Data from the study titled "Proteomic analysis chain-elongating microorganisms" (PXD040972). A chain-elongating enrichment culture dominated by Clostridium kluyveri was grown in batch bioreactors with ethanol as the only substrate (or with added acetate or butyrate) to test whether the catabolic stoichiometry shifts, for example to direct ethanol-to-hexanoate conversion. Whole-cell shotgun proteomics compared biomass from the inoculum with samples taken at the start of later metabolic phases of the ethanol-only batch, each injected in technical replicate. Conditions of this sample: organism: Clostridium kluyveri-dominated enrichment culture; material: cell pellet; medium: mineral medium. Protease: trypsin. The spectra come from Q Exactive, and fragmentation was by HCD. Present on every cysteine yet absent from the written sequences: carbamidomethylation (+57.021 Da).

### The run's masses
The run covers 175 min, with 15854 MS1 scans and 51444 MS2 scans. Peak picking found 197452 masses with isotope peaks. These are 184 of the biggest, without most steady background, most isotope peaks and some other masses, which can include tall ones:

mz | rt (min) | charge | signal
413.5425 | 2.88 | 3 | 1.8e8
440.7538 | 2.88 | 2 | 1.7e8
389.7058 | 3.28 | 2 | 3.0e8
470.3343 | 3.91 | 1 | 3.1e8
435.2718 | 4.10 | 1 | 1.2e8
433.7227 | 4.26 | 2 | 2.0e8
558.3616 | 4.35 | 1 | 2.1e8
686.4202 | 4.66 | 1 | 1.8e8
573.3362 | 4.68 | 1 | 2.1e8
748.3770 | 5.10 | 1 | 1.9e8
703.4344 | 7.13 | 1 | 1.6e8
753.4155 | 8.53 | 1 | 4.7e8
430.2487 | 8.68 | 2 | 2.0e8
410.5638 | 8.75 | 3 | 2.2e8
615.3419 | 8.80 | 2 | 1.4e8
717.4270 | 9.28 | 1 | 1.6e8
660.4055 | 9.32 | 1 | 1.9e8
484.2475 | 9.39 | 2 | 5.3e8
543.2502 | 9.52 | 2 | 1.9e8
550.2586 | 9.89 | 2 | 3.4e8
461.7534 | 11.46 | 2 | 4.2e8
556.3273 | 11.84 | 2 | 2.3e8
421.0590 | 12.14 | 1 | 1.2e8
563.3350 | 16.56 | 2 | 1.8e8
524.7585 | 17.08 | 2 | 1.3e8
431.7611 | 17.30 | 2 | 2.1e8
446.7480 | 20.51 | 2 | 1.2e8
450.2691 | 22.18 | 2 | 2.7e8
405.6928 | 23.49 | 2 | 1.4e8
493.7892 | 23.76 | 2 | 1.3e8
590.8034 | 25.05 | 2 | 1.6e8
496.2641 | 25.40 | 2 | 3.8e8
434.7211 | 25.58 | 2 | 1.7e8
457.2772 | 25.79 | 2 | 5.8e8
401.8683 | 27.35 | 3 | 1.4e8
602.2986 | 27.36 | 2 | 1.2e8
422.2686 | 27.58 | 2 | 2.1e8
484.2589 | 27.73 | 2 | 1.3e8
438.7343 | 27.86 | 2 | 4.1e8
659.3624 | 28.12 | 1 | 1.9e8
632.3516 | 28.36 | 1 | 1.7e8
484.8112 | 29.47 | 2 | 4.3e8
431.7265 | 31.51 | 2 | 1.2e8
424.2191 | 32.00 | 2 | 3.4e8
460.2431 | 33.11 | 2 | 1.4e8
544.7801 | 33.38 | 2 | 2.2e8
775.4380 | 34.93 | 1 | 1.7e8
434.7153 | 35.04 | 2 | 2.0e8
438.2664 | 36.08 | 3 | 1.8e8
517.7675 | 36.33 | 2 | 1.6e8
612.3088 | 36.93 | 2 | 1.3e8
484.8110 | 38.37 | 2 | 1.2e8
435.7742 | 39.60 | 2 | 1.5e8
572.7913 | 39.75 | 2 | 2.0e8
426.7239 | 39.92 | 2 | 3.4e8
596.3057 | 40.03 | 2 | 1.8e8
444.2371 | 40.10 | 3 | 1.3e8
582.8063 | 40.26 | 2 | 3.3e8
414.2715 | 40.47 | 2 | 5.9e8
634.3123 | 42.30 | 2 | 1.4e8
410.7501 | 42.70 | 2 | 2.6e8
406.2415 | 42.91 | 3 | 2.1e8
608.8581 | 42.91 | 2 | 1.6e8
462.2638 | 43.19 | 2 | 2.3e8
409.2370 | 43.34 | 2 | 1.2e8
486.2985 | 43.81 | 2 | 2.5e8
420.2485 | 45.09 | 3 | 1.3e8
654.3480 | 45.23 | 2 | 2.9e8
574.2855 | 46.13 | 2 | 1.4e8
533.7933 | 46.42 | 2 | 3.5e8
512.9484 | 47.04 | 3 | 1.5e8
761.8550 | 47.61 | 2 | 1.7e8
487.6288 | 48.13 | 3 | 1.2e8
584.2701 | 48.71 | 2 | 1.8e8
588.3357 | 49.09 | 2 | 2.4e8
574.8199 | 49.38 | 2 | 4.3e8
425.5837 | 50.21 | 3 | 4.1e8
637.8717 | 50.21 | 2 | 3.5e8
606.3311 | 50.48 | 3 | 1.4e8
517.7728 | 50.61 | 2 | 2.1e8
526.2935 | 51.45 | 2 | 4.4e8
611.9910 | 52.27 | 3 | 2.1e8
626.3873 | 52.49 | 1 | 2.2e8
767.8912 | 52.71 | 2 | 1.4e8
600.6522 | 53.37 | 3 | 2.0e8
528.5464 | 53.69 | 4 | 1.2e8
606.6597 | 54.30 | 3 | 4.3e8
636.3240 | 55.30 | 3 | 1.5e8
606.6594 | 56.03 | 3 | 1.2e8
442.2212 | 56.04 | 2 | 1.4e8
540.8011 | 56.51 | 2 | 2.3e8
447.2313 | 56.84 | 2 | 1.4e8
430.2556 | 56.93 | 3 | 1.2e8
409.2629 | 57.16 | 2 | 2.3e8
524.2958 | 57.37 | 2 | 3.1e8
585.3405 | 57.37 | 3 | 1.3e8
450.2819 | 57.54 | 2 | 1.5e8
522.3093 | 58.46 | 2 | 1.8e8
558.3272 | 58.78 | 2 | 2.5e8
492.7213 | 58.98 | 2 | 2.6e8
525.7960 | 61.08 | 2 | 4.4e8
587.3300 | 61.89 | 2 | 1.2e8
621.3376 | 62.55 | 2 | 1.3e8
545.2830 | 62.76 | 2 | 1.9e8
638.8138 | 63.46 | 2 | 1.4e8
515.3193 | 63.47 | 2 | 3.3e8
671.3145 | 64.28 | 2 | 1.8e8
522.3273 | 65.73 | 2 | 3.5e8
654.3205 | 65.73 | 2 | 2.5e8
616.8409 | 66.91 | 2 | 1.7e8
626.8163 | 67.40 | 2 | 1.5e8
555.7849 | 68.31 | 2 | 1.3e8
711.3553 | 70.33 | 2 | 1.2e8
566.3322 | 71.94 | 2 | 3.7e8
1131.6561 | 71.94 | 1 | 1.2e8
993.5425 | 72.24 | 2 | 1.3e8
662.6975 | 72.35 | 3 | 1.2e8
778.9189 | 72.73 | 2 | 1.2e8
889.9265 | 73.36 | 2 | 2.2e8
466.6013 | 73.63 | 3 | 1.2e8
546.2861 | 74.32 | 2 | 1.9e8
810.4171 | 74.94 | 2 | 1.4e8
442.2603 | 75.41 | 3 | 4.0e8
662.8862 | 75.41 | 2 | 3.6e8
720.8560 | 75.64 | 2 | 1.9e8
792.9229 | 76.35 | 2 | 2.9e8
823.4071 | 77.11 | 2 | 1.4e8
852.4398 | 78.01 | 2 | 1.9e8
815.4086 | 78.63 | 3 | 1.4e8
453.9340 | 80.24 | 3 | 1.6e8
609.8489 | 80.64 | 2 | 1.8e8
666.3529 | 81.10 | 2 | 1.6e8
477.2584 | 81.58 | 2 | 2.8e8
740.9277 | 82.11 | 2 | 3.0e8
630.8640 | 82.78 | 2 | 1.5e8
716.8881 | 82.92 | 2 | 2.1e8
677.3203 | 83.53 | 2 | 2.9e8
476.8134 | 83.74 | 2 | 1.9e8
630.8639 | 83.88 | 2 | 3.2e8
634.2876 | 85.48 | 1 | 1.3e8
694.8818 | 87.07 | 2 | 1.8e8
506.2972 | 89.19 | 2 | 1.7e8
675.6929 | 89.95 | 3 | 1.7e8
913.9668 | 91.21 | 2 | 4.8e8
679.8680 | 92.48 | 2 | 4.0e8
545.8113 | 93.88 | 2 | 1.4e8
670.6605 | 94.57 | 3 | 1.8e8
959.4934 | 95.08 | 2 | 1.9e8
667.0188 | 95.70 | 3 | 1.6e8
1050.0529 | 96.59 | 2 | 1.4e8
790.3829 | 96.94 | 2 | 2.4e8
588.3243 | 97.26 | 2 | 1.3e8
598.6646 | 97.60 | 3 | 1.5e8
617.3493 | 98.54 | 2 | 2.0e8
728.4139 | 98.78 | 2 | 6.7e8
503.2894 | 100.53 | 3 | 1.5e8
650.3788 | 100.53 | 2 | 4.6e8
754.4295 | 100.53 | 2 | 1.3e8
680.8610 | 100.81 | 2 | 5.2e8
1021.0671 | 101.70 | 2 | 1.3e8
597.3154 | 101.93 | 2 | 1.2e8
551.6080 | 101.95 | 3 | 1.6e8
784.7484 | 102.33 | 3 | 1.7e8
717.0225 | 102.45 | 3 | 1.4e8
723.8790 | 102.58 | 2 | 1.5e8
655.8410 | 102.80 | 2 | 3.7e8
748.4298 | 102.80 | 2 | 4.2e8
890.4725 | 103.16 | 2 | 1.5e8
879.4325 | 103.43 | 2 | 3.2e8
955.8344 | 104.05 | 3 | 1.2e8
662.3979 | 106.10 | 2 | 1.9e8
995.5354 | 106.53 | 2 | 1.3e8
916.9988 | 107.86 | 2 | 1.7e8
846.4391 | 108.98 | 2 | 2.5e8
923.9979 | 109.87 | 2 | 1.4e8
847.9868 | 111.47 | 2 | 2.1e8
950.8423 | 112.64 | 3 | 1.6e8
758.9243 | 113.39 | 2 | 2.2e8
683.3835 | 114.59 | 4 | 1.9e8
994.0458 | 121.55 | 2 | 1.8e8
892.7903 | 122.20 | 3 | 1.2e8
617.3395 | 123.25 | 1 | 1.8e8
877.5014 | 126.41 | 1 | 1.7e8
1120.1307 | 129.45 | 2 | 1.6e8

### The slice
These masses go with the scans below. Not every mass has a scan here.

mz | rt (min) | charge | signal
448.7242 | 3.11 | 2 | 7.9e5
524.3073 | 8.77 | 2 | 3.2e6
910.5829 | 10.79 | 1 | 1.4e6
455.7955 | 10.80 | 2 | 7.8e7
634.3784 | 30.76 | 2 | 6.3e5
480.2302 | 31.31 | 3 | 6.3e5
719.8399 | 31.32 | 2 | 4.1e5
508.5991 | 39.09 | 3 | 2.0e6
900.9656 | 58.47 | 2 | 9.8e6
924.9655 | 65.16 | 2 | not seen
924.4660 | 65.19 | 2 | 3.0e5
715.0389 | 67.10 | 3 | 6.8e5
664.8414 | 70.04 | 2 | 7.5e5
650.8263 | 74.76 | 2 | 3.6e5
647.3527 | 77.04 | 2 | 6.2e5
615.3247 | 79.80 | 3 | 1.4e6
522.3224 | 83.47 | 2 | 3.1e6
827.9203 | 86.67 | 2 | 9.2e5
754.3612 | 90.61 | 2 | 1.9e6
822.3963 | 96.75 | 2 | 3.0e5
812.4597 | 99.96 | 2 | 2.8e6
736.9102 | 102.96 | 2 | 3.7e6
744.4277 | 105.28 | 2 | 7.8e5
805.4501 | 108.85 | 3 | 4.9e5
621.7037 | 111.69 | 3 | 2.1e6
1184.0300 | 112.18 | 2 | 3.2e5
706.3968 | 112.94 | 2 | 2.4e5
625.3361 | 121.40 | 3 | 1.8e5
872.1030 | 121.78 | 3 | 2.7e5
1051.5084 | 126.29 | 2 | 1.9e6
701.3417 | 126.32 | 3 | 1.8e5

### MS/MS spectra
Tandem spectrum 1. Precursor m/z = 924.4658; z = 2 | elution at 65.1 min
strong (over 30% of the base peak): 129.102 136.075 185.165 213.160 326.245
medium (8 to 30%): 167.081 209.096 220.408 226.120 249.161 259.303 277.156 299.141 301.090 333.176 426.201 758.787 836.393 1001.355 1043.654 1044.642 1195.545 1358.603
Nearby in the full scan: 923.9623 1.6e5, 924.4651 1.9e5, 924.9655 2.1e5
Rank 1: VIIYYKDDATAFNGEK isolated at M+1
Conf.: highly likely
Alternative assignments: nothing close
Interpreted peaks: 333.176 (y3), 1195.545 (y11), 1358.603 (y12), 213.160 (b2), 326.245 (b3), 129.102 (y1-H2O), 185.165 (a2), 249.161 (internal IY-CO), 277.156 (internal IY), 136.075 (immonium Y)

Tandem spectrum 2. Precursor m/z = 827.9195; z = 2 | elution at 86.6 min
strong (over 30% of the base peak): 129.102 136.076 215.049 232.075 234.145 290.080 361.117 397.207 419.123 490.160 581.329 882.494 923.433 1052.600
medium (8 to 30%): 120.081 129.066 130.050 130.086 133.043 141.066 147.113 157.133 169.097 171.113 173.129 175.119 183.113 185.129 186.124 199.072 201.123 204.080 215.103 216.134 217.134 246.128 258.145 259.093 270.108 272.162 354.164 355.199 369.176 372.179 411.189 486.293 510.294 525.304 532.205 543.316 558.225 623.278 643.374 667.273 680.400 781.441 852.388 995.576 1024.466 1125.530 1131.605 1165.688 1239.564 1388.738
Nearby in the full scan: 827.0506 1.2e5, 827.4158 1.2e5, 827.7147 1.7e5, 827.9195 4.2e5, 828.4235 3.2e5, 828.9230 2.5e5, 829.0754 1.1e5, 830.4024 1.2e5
Rank 1: ACEELGITTVAIYSK
Conf.: almost certain
Alternative assignments: nothing close
Interpreted peaks: 147.113 (y1), 234.145 (y2), 397.207 (y3), 510.294 (y4), 581.329 (y5), 680.400 (y6), 781.441 (y7), 882.494 (y8), 995.576 (y9), 1052.600 (y10), 1165.688 (y11), 232.075 (b2), 361.117 (b3), 490.160 (b4), 129.102 (y1-H2O), 130.086 (y1-NH3), 216.134 (y2-H2O), 204.080 (a2), 157.133 (internal AI-CO), 171.113 (internal LG), 173.129 (internal TV-CO), 183.113 (internal TV-H2O), 185.129 (internal AI), 201.123 (internal TV), 259.093 (internal EE), 272.162 (internal GIT), 290.080 (internal CE), 354.164 (internal EEL-H2O), 372.179 (internal EEL), 419.123 (internal CEE), 532.205 (internal CEEL), 133.043 (immonium C(cam)), 136.076 (immonium Y)

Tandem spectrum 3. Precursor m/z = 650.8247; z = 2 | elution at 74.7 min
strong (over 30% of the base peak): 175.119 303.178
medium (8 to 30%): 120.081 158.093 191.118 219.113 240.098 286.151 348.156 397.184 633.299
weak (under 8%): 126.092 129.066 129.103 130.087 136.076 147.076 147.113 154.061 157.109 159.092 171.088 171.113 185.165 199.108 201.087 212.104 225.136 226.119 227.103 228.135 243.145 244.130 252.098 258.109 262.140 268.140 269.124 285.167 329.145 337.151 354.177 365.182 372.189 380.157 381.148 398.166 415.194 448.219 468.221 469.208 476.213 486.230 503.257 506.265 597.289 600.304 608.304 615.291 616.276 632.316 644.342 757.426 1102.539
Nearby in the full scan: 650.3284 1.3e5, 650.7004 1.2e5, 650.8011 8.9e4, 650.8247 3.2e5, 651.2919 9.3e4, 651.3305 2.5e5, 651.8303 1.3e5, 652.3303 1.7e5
Rank 1: TPPELAADIMDK
Conf.: highly likely
Alternative assignments: nothing close
Interpreted peaks: 147.113 (y1), 262.140 (y2), 506.265 (y4), 1102.539 (y10), 600.304 (y11++), 199.108 (b2), 129.103 (y1-H2O), 130.087 (y1-NH3), 244.130 (y2-H2O), 171.113 (a2)

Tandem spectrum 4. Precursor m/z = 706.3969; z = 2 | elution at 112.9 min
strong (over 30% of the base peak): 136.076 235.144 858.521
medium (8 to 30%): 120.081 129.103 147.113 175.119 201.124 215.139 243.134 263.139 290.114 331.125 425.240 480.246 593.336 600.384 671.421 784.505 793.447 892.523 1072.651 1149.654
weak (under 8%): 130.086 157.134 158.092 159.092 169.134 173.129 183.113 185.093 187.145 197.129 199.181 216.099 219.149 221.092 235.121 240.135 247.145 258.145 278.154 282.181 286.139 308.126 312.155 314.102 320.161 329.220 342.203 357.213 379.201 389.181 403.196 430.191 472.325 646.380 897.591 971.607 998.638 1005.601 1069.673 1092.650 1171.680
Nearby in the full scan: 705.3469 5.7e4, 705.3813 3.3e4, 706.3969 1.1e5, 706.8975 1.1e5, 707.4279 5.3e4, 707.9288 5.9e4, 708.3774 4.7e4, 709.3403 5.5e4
Rank 1: VYGSLVSLLTTMK
Conf.: almost certain
Alternative assignments: nothing close
Interpreted peaks: 147.113 (y1), 278.154 (y2), 379.201 (y3), 480.246 (y4), 593.336 (y5), 793.447 (y7), 892.523 (y8), 1005.601 (y9), 1149.654 (y11), 263.139 (b2), 320.161 (b3), 129.103 (y1-H2O), 130.086 (y1-NH3), 389.181 (b4-H2O), 235.144 (a2), 173.129 (internal SL-CO), 183.113 (internal SL-H2O), 187.145 (internal LT-CO), 197.129 (internal LT-H2O), 201.124 (internal SL), 215.139 (internal LT), 221.092 (internal YG), 240.135 (internal GSL-H2O), 258.145 (internal GSL), 290.114 (internal YGS-H2O), 308.126 (internal YGS), 357.213 (internal GSLV), 136.076 (immonium Y)

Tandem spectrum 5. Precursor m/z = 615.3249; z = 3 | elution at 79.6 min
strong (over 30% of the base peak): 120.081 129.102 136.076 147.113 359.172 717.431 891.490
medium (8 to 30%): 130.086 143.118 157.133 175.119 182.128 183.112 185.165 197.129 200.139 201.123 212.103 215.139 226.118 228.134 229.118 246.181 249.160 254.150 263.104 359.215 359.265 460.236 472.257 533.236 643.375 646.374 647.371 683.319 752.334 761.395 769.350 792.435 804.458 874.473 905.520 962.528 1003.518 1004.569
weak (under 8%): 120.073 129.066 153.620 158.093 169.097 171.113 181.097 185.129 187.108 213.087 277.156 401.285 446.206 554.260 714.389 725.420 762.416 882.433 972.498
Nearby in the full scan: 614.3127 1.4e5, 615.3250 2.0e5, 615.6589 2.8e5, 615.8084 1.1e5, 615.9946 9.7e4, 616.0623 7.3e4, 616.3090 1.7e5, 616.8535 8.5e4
Rank 1: FDKYTNLASSPNFIVK
Conf.: almost certain
Alternative assignments: nothing close
Interpreted peaks: 147.113 (y1), 246.181 (y2), 359.265 (y3), 717.431 (y6), 359.215 (y6++), 804.458 (y7), 891.490 (y8), 962.528 (y9), 263.104 (b2), 554.260 (b4), 769.350 (b6), 882.433 (b7), 129.102 (y1-H2O), 130.086 (y1-NH3), 874.473 (y8-NH3), 359.172 (internal PNF), 472.257 (internal PNFI), 120.081 (immonium F), 136.076 (immonium Y)

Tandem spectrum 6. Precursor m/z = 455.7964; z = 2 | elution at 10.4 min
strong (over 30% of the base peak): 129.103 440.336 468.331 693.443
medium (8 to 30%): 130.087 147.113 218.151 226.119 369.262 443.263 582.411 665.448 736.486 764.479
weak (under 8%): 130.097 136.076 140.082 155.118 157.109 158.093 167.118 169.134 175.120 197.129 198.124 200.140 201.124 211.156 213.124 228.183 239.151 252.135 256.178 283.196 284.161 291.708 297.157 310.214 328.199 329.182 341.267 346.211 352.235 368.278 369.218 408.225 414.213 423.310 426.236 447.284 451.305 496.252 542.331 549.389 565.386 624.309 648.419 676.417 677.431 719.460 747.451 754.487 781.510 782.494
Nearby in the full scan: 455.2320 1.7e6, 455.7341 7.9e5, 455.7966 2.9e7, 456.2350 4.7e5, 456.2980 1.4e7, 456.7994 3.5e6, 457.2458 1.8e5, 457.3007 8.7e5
Rank 1: RVLVPQAK
Conf.: almost certain
Alternative assignments: nothing close
Interpreted peaks: 147.113 (y1), 218.151 (y2), 346.211 (y3), 443.263 (y4), 542.331 (y5), 754.487 (y7), 256.178 (b2), 369.262 (b3), 468.331 (b4), 565.386 (b5), 283.196 (b5++), 693.443 (b6), 764.479 (b7), 129.103 (y1-H2O), 130.087 (y1-NH3), 200.140 (y2-H2O), 201.124 (y2-NH3), 328.199 (y3-H2O), 329.182 (y3-NH3), 426.236 (y4-NH3), 239.151 (b2-NH3), 352.235 (b3-NH3), 451.305 (b4-NH3), 676.417 (b6-NH3), 747.451 (b7-NH3), 228.183 (a2), 341.267 (a3), 440.336 (a4), 665.448 (a6), 736.486 (a7), 447.284 (prec-NH3++), 169.134 (internal VP-CO), 197.129 (internal VP), 198.124 (internal PQ-CO), 226.119 (internal PQ), 297.157 (internal PQA), 310.214 (internal LVP)

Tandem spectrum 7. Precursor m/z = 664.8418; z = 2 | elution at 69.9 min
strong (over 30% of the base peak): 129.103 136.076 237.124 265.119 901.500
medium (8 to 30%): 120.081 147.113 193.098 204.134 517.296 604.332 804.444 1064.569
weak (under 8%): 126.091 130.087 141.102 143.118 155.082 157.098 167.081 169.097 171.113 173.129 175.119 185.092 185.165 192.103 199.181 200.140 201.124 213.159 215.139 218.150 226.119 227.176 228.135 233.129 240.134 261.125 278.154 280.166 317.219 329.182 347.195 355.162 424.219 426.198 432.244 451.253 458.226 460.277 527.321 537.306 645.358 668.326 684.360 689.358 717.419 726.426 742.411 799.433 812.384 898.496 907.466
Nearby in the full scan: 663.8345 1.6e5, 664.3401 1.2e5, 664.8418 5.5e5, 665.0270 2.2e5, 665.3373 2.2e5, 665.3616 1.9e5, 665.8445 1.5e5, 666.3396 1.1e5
Rank 1: TYYPSISGIEAK
Conf.: almost certain
Alternative assignments: nothing close
Interpreted peaks: 147.113 (y1), 218.150 (y2), 347.195 (y3), 460.277 (y4), 517.296 (y5), 604.332 (y6), 717.419 (y7), 804.444 (y8), 901.500 (y9), 451.253 (y9++), 1064.569 (y10), 265.119 (b2), 812.384 (b7), 129.103 (y1-H2O), 130.087 (y1-NH3), 200.140 (y2-H2O), 201.124 (y2-NH3), 329.182 (y3-H2O), 237.124 (a2), 143.118 (internal GI-CO), 157.098 (internal PS-CO), 167.081 (internal PS-H2O), 171.113 (internal GI), 185.092 (internal PS), 233.129 (internal YP-CO), 261.125 (internal YP), 136.076 (immonium Y)

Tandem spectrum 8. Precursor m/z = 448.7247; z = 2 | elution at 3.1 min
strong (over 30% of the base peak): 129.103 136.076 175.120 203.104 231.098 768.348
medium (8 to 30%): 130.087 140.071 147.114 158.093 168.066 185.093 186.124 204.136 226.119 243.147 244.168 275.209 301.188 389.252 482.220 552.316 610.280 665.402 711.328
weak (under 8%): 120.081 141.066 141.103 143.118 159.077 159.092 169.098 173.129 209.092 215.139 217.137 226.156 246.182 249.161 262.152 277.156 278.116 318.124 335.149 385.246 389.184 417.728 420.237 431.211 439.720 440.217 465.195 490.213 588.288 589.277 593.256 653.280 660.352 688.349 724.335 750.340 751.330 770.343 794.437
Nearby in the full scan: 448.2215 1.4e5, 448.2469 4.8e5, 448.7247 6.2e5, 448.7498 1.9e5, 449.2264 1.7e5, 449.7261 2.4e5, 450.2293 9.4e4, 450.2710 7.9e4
Rank 1: KGTQFCR
Conf.: almost certain
Alternative assignments: nothing close
Interpreted peaks: 175.120 (y1), 335.149 (y2), 482.220 (y3), 610.280 (y4), 711.328 (y5), 768.348 (y6), 186.124 (b2), 158.093 (y1-NH3), 318.124 (y2-NH3), 465.195 (y3-NH3), 593.256 (y4-NH3), 750.340 (y6-H2O), 751.330 (y6-NH3), 169.098 (b2-NH3), 439.720 (prec-H2O++), 440.217 (prec-NH3++), 120.081 (immonium F)

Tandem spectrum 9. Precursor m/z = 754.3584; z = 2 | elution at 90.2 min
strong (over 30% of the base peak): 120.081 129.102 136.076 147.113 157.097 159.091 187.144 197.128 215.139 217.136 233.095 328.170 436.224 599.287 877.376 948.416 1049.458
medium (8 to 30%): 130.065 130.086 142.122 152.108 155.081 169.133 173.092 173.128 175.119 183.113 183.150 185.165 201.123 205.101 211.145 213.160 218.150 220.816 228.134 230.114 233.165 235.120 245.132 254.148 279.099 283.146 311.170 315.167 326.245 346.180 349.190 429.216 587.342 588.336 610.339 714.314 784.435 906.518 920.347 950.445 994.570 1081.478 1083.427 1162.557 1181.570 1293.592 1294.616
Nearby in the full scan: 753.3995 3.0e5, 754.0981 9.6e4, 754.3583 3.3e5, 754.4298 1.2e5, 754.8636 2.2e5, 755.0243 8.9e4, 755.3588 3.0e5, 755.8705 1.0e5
Rank 1: ITMLTAYDYSMAK
Conf.: highly likely
Alternative assignments: nothing close
Interpreted peaks: 147.113 (y1), 218.150 (y2), 349.190 (y3), 436.224 (y4), 599.287 (y5), 714.314 (y6), 877.376 (y7), 948.416 (y8), 1049.458 (y9), 1162.557 (y10), 1293.592 (y11), 215.139 (b2), 346.180 (b3), 129.102 (y1-H2O), 130.086 (y1-NH3), 201.123 (y2-NH3), 197.128 (b2-H2O), 328.170 (b3-H2O), 187.144 (a2), 155.081 (internal TA-H2O), 173.092 (internal TA), 205.101 (internal TM-CO), 217.136 (internal ML-CO), 233.095 (internal TM), 245.132 (internal ML), 279.099 (internal YD), 136.076 (immonium Y)

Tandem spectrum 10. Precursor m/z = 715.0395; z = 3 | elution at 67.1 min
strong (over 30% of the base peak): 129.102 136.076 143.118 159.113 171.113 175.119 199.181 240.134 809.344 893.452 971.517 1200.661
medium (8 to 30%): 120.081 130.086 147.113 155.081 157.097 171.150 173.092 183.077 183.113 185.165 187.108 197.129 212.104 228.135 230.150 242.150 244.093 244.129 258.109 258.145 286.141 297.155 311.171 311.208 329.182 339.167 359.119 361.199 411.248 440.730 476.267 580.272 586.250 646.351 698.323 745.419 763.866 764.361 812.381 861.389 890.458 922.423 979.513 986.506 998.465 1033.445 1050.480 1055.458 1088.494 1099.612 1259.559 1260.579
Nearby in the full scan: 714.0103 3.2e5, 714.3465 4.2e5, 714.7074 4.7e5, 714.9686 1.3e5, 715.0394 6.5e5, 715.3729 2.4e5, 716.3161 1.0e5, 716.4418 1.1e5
Rank 1: GLSVGADDQVTKPEVGTLAER isolated at M+1
Conf.: highly likely
Alternative assignments: nothing close
Interpreted peaks: 175.119 (y1), 646.351 (y6), 745.419 (y7), 971.517 (y9), 1099.612 (y10), 1200.661 (y11), 893.452 (y17++), 986.506 (y19++), 171.113 (b2), 258.145 (b3), 240.134 (b3-H2O), 143.118 (a2), 230.150 (a3), 228.135 (internal VGA), 244.093 (internal GAD), 244.129 (internal SVG), 286.141 (internal EVG), 311.171 (internal QVT-H2O), 329.182 (internal QVT), 359.119 (internal DDQ)

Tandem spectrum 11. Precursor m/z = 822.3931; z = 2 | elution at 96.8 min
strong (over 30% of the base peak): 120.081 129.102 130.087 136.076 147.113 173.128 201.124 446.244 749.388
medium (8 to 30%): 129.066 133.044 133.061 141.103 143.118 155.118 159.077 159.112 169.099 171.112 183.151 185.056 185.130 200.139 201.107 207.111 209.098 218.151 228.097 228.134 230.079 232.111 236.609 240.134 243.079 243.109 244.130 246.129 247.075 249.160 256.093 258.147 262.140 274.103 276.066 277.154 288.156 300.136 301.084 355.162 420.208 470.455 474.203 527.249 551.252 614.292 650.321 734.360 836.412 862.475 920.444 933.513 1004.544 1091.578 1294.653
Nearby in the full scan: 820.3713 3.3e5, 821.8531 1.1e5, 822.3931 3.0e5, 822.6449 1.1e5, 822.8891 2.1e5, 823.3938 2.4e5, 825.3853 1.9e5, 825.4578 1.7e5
Rank 1: no confident match

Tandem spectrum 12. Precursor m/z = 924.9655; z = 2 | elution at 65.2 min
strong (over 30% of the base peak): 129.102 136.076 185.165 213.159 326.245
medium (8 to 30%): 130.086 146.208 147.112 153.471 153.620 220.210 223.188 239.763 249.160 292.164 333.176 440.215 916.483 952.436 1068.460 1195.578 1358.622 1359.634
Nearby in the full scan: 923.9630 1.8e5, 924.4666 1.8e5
Rank 1: VIIYYKDDATAFNGEK isolated at M+2
Conf.: highly likely
Alternative assignments: nothing close
Interpreted peaks: 147.112 (y1), 333.176 (y3), 952.436 (y9), 1358.622 (y12), 213.159 (b2), 326.245 (b3), 129.102 (y1-H2O), 130.086 (y1-NH3), 185.165 (a2), 292.164 (internal YK), 440.215 (internal IYY), 136.076 (immonium Y), 1359.634 (y12 isotope)

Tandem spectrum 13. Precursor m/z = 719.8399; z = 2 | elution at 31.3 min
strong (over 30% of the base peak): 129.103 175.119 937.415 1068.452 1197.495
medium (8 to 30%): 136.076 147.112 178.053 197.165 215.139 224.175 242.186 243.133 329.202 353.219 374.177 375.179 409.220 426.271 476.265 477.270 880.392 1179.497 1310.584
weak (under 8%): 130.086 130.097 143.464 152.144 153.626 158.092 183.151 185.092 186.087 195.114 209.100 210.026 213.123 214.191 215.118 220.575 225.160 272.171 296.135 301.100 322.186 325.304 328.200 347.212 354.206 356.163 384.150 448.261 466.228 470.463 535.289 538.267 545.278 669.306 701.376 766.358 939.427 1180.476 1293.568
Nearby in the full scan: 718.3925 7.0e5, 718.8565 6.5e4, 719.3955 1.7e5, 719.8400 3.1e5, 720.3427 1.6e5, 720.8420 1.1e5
Rank 1: KLEMGNNNESFR
Conf.: almost certain
Alternative assignments: nothing close
Interpreted peaks: 175.119 (y1), 322.186 (y2), 409.220 (y3), 538.267 (y4), 766.358 (y6), 880.392 (y7), 937.415 (y8), 1068.452 (y9), 1197.495 (y10), 1310.584 (y11), 242.186 (b2), 158.092 (y1-NH3), 1179.497 (y10-H2O), 1180.476 (y10-NH3), 1293.568 (y11-NH3), 224.175 (b2-H2O), 225.160 (b2-NH3), 353.219 (b3-H2O), 354.206 (b3-NH3), 214.191 (a2), 215.139 (internal LE-CO), 243.133 (internal LE), 356.163 (internal LEM-H2O), 374.177 (internal LEM)

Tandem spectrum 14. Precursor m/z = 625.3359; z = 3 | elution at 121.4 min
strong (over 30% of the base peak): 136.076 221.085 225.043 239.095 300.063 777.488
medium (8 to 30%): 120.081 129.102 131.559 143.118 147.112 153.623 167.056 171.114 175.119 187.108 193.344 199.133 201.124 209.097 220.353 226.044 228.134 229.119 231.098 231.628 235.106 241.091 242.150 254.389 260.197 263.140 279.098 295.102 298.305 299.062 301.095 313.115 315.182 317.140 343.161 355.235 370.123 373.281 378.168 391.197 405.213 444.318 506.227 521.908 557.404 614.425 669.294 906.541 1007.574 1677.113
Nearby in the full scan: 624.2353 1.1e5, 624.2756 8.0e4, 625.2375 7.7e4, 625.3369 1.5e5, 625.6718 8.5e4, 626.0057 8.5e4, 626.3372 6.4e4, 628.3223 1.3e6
Rank 1: YDVQYVVTEYGIALLK
Conf.: almost certain
Alternative assignments: nothing close
Interpreted peaks: 147.112 (y1), 260.197 (y2), 373.281 (y3), 444.318 (y4), 557.404 (y5), 614.425 (y6), 777.488 (y7), 906.541 (y8), 1007.574 (y9), 279.098 (b2), 378.168 (b3), 506.227 (b4), 669.294 (b5), 129.102 (y1-H2O), 242.150 (internal GIA), 343.161 (internal DVQ), 355.235 (internal GIAL), 391.197 (internal VQY), 405.213 (internal YGIA), 136.076 (immonium Y)

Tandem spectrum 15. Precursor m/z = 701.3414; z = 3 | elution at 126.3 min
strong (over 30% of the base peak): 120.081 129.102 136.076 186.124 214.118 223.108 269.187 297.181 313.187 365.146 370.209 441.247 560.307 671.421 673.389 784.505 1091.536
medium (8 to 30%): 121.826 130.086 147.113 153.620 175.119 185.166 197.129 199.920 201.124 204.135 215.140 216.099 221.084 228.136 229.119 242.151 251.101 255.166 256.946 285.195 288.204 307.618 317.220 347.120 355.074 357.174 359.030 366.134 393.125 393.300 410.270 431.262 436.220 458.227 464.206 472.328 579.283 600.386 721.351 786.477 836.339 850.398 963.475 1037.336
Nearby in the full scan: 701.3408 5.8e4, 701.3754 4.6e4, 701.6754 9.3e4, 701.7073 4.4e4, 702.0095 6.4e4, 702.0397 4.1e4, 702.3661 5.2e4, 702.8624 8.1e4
Rank 1: SYNVIYSDMNEILENIGK
Conf.: almost certain
Alternative assignments: nothing close
Interpreted peaks: 147.113 (y1), 204.135 (y2), 317.220 (y3), 431.262 (y4), 560.307 (y5), 673.389 (y6), 786.477 (y7), 251.101 (b2), 365.146 (b3), 464.206 (b4), 129.102 (y1-H2O), 130.086 (y1-NH3), 186.124 (y2-H2O), 223.108 (a2), 436.220 (a4), 136.076 (immonium Y)

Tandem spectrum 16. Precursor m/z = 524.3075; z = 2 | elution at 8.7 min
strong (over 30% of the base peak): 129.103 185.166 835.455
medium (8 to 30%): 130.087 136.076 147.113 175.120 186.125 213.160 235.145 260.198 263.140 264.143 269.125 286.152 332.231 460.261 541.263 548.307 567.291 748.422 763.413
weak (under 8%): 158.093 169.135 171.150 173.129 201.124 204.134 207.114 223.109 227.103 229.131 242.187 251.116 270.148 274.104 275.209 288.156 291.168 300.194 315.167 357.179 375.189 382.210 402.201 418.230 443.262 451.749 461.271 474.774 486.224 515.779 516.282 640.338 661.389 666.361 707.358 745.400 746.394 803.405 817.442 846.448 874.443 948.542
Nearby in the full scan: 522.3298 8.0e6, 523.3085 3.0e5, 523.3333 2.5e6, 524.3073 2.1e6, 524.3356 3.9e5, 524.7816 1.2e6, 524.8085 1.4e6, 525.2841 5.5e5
Rank 1: VISSISEGKK
Conf.: almost certain
Alternative assignments: nothing close
Interpreted peaks: 147.113 (y1), 275.209 (y2), 332.231 (y3), 461.271 (y4), 548.307 (y5), 661.389 (y6), 748.422 (y7), 835.455 (y8), 418.230 (y8++), 948.542 (y9), 474.774 (y9++), 213.160 (b2), 300.194 (b3), 129.103 (y1-H2O), 130.087 (y1-NH3), 443.262 (y4-H2O), 817.442 (y8-H2O), 185.166 (a2), 173.129 (internal IS-CO), 186.125 (internal GK), 201.124 (internal IS), 270.148 (internal ISS-H2O), 274.104 (internal SEG), 288.156 (internal ISS), 315.167 (internal EGK), 375.189 (internal SSIS), 402.201 (internal SEGK)

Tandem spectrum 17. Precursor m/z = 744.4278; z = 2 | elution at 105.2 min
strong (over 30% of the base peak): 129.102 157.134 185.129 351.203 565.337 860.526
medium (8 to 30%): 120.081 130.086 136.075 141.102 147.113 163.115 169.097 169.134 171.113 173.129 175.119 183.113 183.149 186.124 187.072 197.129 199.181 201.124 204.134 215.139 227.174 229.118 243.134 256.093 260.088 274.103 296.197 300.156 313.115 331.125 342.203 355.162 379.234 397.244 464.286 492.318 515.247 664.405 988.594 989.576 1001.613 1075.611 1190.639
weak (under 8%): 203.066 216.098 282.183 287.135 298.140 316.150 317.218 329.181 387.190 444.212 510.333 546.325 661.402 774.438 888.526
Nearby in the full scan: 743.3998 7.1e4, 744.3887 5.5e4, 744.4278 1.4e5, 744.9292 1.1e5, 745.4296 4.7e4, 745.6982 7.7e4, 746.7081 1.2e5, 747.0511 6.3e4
Rank 1: ALVESGAPVVTIFGK
Conf.: almost certain
Alternative assignments: nothing close
Interpreted peaks: 147.113 (y1), 204.134 (y2), 351.203 (y3), 464.286 (y4), 565.337 (y5), 664.405 (y6), 860.526 (y8), 988.594 (y10), 1075.611 (y11), 185.129 (b2), 129.102 (y1-H2O), 130.086 (y1-NH3), 186.124 (y2-H2O), 157.134 (a2), 141.102 (internal AP-CO), 169.097 (internal AP), 169.134 (internal PV-CO), 173.129 (internal VT-CO), 183.113 (internal VT-H2O), 197.129 (internal PV), 201.124 (internal VT), 215.139 (internal TI), 216.098 (internal SGA), 229.118 (internal VE), 256.093 (internal ESG-H2O), 274.103 (internal ESG), 296.197 (internal PVV), 298.140 (internal VES-H2O), 316.150 (internal VES), 342.203 (internal LVE), 397.244 (internal PVVT), 510.333 (internal PVVTI), 120.081 (immonium F)

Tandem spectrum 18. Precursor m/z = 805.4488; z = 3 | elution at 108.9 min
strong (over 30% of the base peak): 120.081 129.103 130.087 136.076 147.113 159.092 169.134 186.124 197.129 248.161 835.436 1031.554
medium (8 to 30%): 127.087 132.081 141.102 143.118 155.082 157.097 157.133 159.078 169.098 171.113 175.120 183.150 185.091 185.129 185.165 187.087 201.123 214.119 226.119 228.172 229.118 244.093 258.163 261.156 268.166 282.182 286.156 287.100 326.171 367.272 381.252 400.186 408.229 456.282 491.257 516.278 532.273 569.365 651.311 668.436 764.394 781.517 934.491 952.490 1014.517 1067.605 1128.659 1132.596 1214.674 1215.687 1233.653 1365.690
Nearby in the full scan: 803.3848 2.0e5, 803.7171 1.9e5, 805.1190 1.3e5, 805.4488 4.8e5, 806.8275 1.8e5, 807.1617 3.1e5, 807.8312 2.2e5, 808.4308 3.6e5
Rank 1: VKLDLVLGNDITTPVAINEFNK isolated at M+1
Conf.: almost certain
Alternative assignments: nothing close
Interpreted peaks: 147.113 (y1), 261.156 (y2), 408.229 (y3), 651.311 (y5), 764.394 (y6), 835.436 (y7), 934.491 (y8), 1031.554 (y9), 516.278 (y9++), 1132.596 (y10), 1233.653 (y11), 228.172 (b2), 456.282 (b4), 569.365 (b5), 668.436 (b6), 781.517 (b7), 1067.605 (b10), 129.103 (y1-H2O), 130.087 (y1-NH3), 1014.517 (y9-NH3), 268.166 (internal PVA), 287.100 (internal GND), 381.252 (internal PVAI), 400.186 (internal LGND), 120.081 (immonium F)

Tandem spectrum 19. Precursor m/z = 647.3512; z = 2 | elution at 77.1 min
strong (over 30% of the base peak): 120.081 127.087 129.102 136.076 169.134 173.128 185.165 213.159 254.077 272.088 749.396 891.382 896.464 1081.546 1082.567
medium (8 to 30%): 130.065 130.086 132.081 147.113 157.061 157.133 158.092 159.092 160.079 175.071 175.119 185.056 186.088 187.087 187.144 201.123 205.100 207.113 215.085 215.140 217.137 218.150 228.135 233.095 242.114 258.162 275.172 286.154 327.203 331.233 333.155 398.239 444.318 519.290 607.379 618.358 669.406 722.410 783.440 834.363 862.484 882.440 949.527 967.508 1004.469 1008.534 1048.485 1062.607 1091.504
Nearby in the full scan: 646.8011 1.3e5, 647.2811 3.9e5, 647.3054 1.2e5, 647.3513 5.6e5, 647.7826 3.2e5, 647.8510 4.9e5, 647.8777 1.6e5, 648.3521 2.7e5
Rank 1: VINAFMVSGVTR
Conf.: almost certain
Alternative assignments: nothing close
Interpreted peaks: 175.119 (y1), 519.290 (y5), 618.358 (y6), 749.396 (y7), 896.464 (y8), 967.508 (y9), 1081.546 (y10), 213.159 (b2), 327.203 (b3), 398.239 (b4), 158.092 (y1-NH3), 185.165 (a2), 333.155 (internal NAF), 120.081 (immonium F)

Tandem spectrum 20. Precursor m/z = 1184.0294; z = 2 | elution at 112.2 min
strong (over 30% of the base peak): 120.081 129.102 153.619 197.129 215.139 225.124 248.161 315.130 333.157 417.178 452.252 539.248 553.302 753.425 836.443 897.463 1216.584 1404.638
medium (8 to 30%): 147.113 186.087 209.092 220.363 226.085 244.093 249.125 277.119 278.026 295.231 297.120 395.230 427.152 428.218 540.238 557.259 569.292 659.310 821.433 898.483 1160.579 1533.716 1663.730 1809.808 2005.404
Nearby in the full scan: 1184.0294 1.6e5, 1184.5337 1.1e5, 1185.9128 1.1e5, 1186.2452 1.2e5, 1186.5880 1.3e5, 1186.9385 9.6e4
Rank 1: ELENAFEEGMGFDGSSITGFTK isolated at M+1
Conf.: almost certain
Alternative assignments: nothing close
Interpreted peaks: 147.113 (y1), 248.161 (y2), 395.230 (y3), 452.252 (y4), 553.302 (y5), 753.425 (y7), 897.463 (y9), 1216.584 (y12), 1404.638 (y14), 1533.716 (y15), 1809.808 (y17), 557.259 (b5), 129.102 (y1-H2O), 225.124 (b2-H2O), 539.248 (b5-H2O), 540.238 (b5-NH3), 215.139 (a2), 186.087 (internal NA), 226.085 (internal EN-H2O), 244.093 (internal EN), 249.125 (internal FT), 277.119 (internal FE), 297.120 (internal ENA-H2O), 315.130 (internal ENA), 333.157 (internal NAF), 428.218 (internal LENA), 120.081 (immonium F)

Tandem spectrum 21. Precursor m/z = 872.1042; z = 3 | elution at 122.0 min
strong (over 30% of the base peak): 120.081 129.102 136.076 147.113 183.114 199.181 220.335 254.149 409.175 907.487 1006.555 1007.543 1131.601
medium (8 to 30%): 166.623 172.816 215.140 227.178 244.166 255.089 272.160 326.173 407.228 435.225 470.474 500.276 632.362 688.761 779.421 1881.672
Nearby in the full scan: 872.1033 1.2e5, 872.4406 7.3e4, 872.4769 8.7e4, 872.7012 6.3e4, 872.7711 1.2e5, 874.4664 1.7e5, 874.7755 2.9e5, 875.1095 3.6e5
Rank 1: LSAYPLFDEDTNEIVGAFSVTTPK
Conf.: highly likely
Alternative assignments: nothing close
Interpreted peaks: 147.113 (y1), 244.166 (y2), 632.362 (y6), 907.487 (y9), 1006.555 (y10), 272.160 (b3), 435.225 (b4), 129.102 (y1-H2O), 183.114 (b2-H2O), 254.149 (b3-H2O), 407.228 (a4), 120.081 (immonium F), 136.076 (immonium Y)

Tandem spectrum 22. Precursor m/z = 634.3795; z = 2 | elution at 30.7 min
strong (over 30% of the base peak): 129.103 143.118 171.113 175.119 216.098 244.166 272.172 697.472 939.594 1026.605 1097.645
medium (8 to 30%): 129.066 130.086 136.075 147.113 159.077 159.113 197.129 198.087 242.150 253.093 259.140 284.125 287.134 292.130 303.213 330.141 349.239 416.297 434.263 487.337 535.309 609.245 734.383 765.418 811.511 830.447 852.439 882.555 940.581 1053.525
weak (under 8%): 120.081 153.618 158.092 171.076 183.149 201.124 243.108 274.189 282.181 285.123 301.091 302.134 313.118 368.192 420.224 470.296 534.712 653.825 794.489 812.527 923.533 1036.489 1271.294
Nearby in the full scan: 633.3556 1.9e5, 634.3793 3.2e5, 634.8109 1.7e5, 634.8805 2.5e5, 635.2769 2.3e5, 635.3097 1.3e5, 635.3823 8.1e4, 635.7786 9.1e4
Rank 1: unknown

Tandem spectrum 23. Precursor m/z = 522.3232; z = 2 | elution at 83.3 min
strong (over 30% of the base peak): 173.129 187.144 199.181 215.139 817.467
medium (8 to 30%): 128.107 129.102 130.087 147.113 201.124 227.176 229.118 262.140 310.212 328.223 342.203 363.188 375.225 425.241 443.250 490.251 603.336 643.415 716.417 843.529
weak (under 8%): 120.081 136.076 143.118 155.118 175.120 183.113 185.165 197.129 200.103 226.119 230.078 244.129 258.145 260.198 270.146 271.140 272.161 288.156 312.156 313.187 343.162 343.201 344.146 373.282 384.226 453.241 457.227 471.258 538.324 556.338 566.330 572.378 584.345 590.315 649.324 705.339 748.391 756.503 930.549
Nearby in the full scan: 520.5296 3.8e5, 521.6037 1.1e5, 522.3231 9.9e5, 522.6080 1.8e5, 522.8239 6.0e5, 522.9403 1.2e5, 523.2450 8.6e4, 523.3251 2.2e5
Rank 1: IITLIDIDK
Conf.: almost certain
Alternative assignments: nothing close
Interpreted peaks: 147.113 (y1), 262.140 (y2), 375.225 (y3), 490.251 (y4), 603.336 (y5), 716.417 (y6), 817.467 (y7), 930.549 (y8), 227.176 (b2), 328.223 (b3), 129.102 (y1-H2O), 130.087 (y1-NH3), 244.129 (y2-H2O), 310.212 (b3-H2O), 199.181 (a2), 187.144 (internal IT-CO), 197.129 (internal IT-H2O), 201.124 (internal ID-CO), 215.139 (internal IT), 229.118 (internal ID), 342.203 (internal LID), 344.146 (internal DID), 443.250 (internal TLID), 457.227 (internal IDID)

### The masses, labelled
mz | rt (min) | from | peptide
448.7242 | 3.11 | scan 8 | KGTQFCR
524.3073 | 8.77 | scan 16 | VISSISEGKK
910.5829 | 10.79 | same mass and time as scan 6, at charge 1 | RVLVPQAK
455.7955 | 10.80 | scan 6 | RVLVPQAK
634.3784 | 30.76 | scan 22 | not assigned
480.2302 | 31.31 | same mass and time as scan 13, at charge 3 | KLEMGNNNESFR
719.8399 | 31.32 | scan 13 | KLEMGNNNESFR
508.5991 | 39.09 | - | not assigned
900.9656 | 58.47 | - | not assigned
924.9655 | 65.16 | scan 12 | VIIYYKDDATAFNGEK isolated at M+2
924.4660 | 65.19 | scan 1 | VIIYYKDDATAFNGEK isolated at M+1
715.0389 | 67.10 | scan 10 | GLSVGADDQVTKPEVGTLAER isolated at M+1
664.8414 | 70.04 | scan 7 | TYYPSISGIEAK
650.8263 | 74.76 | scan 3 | TPPELAADIMDK
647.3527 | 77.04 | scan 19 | VINAFMVSGVTR
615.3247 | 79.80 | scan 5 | FDKYTNLASSPNFIVK
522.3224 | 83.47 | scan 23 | IITLIDIDK
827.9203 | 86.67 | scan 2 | ACEELGITTVAIYSK
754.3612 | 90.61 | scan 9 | ITMLTAYDYSMAK
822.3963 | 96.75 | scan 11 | not assigned
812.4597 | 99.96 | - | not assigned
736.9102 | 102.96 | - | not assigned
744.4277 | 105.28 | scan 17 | ALVESGAPVVTIFGK
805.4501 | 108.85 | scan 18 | VKLDLVLGNDITTPVAINEFNK isolated at M+1
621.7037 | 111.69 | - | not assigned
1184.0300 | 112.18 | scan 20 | ELENAFEEGMGFDGSSITGFTK isolated at M+1
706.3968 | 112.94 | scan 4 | VYGSLVSLLTTMK
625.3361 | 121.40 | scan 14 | YDVQYVVTEYGIALLK
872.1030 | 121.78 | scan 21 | LSAYPLFDEDTNEIVGAFSVTTPK
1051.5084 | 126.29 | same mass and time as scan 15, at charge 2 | SYNVIYSDMNEILENIGK
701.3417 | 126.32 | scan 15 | SYNVIYSDMNEILENIGK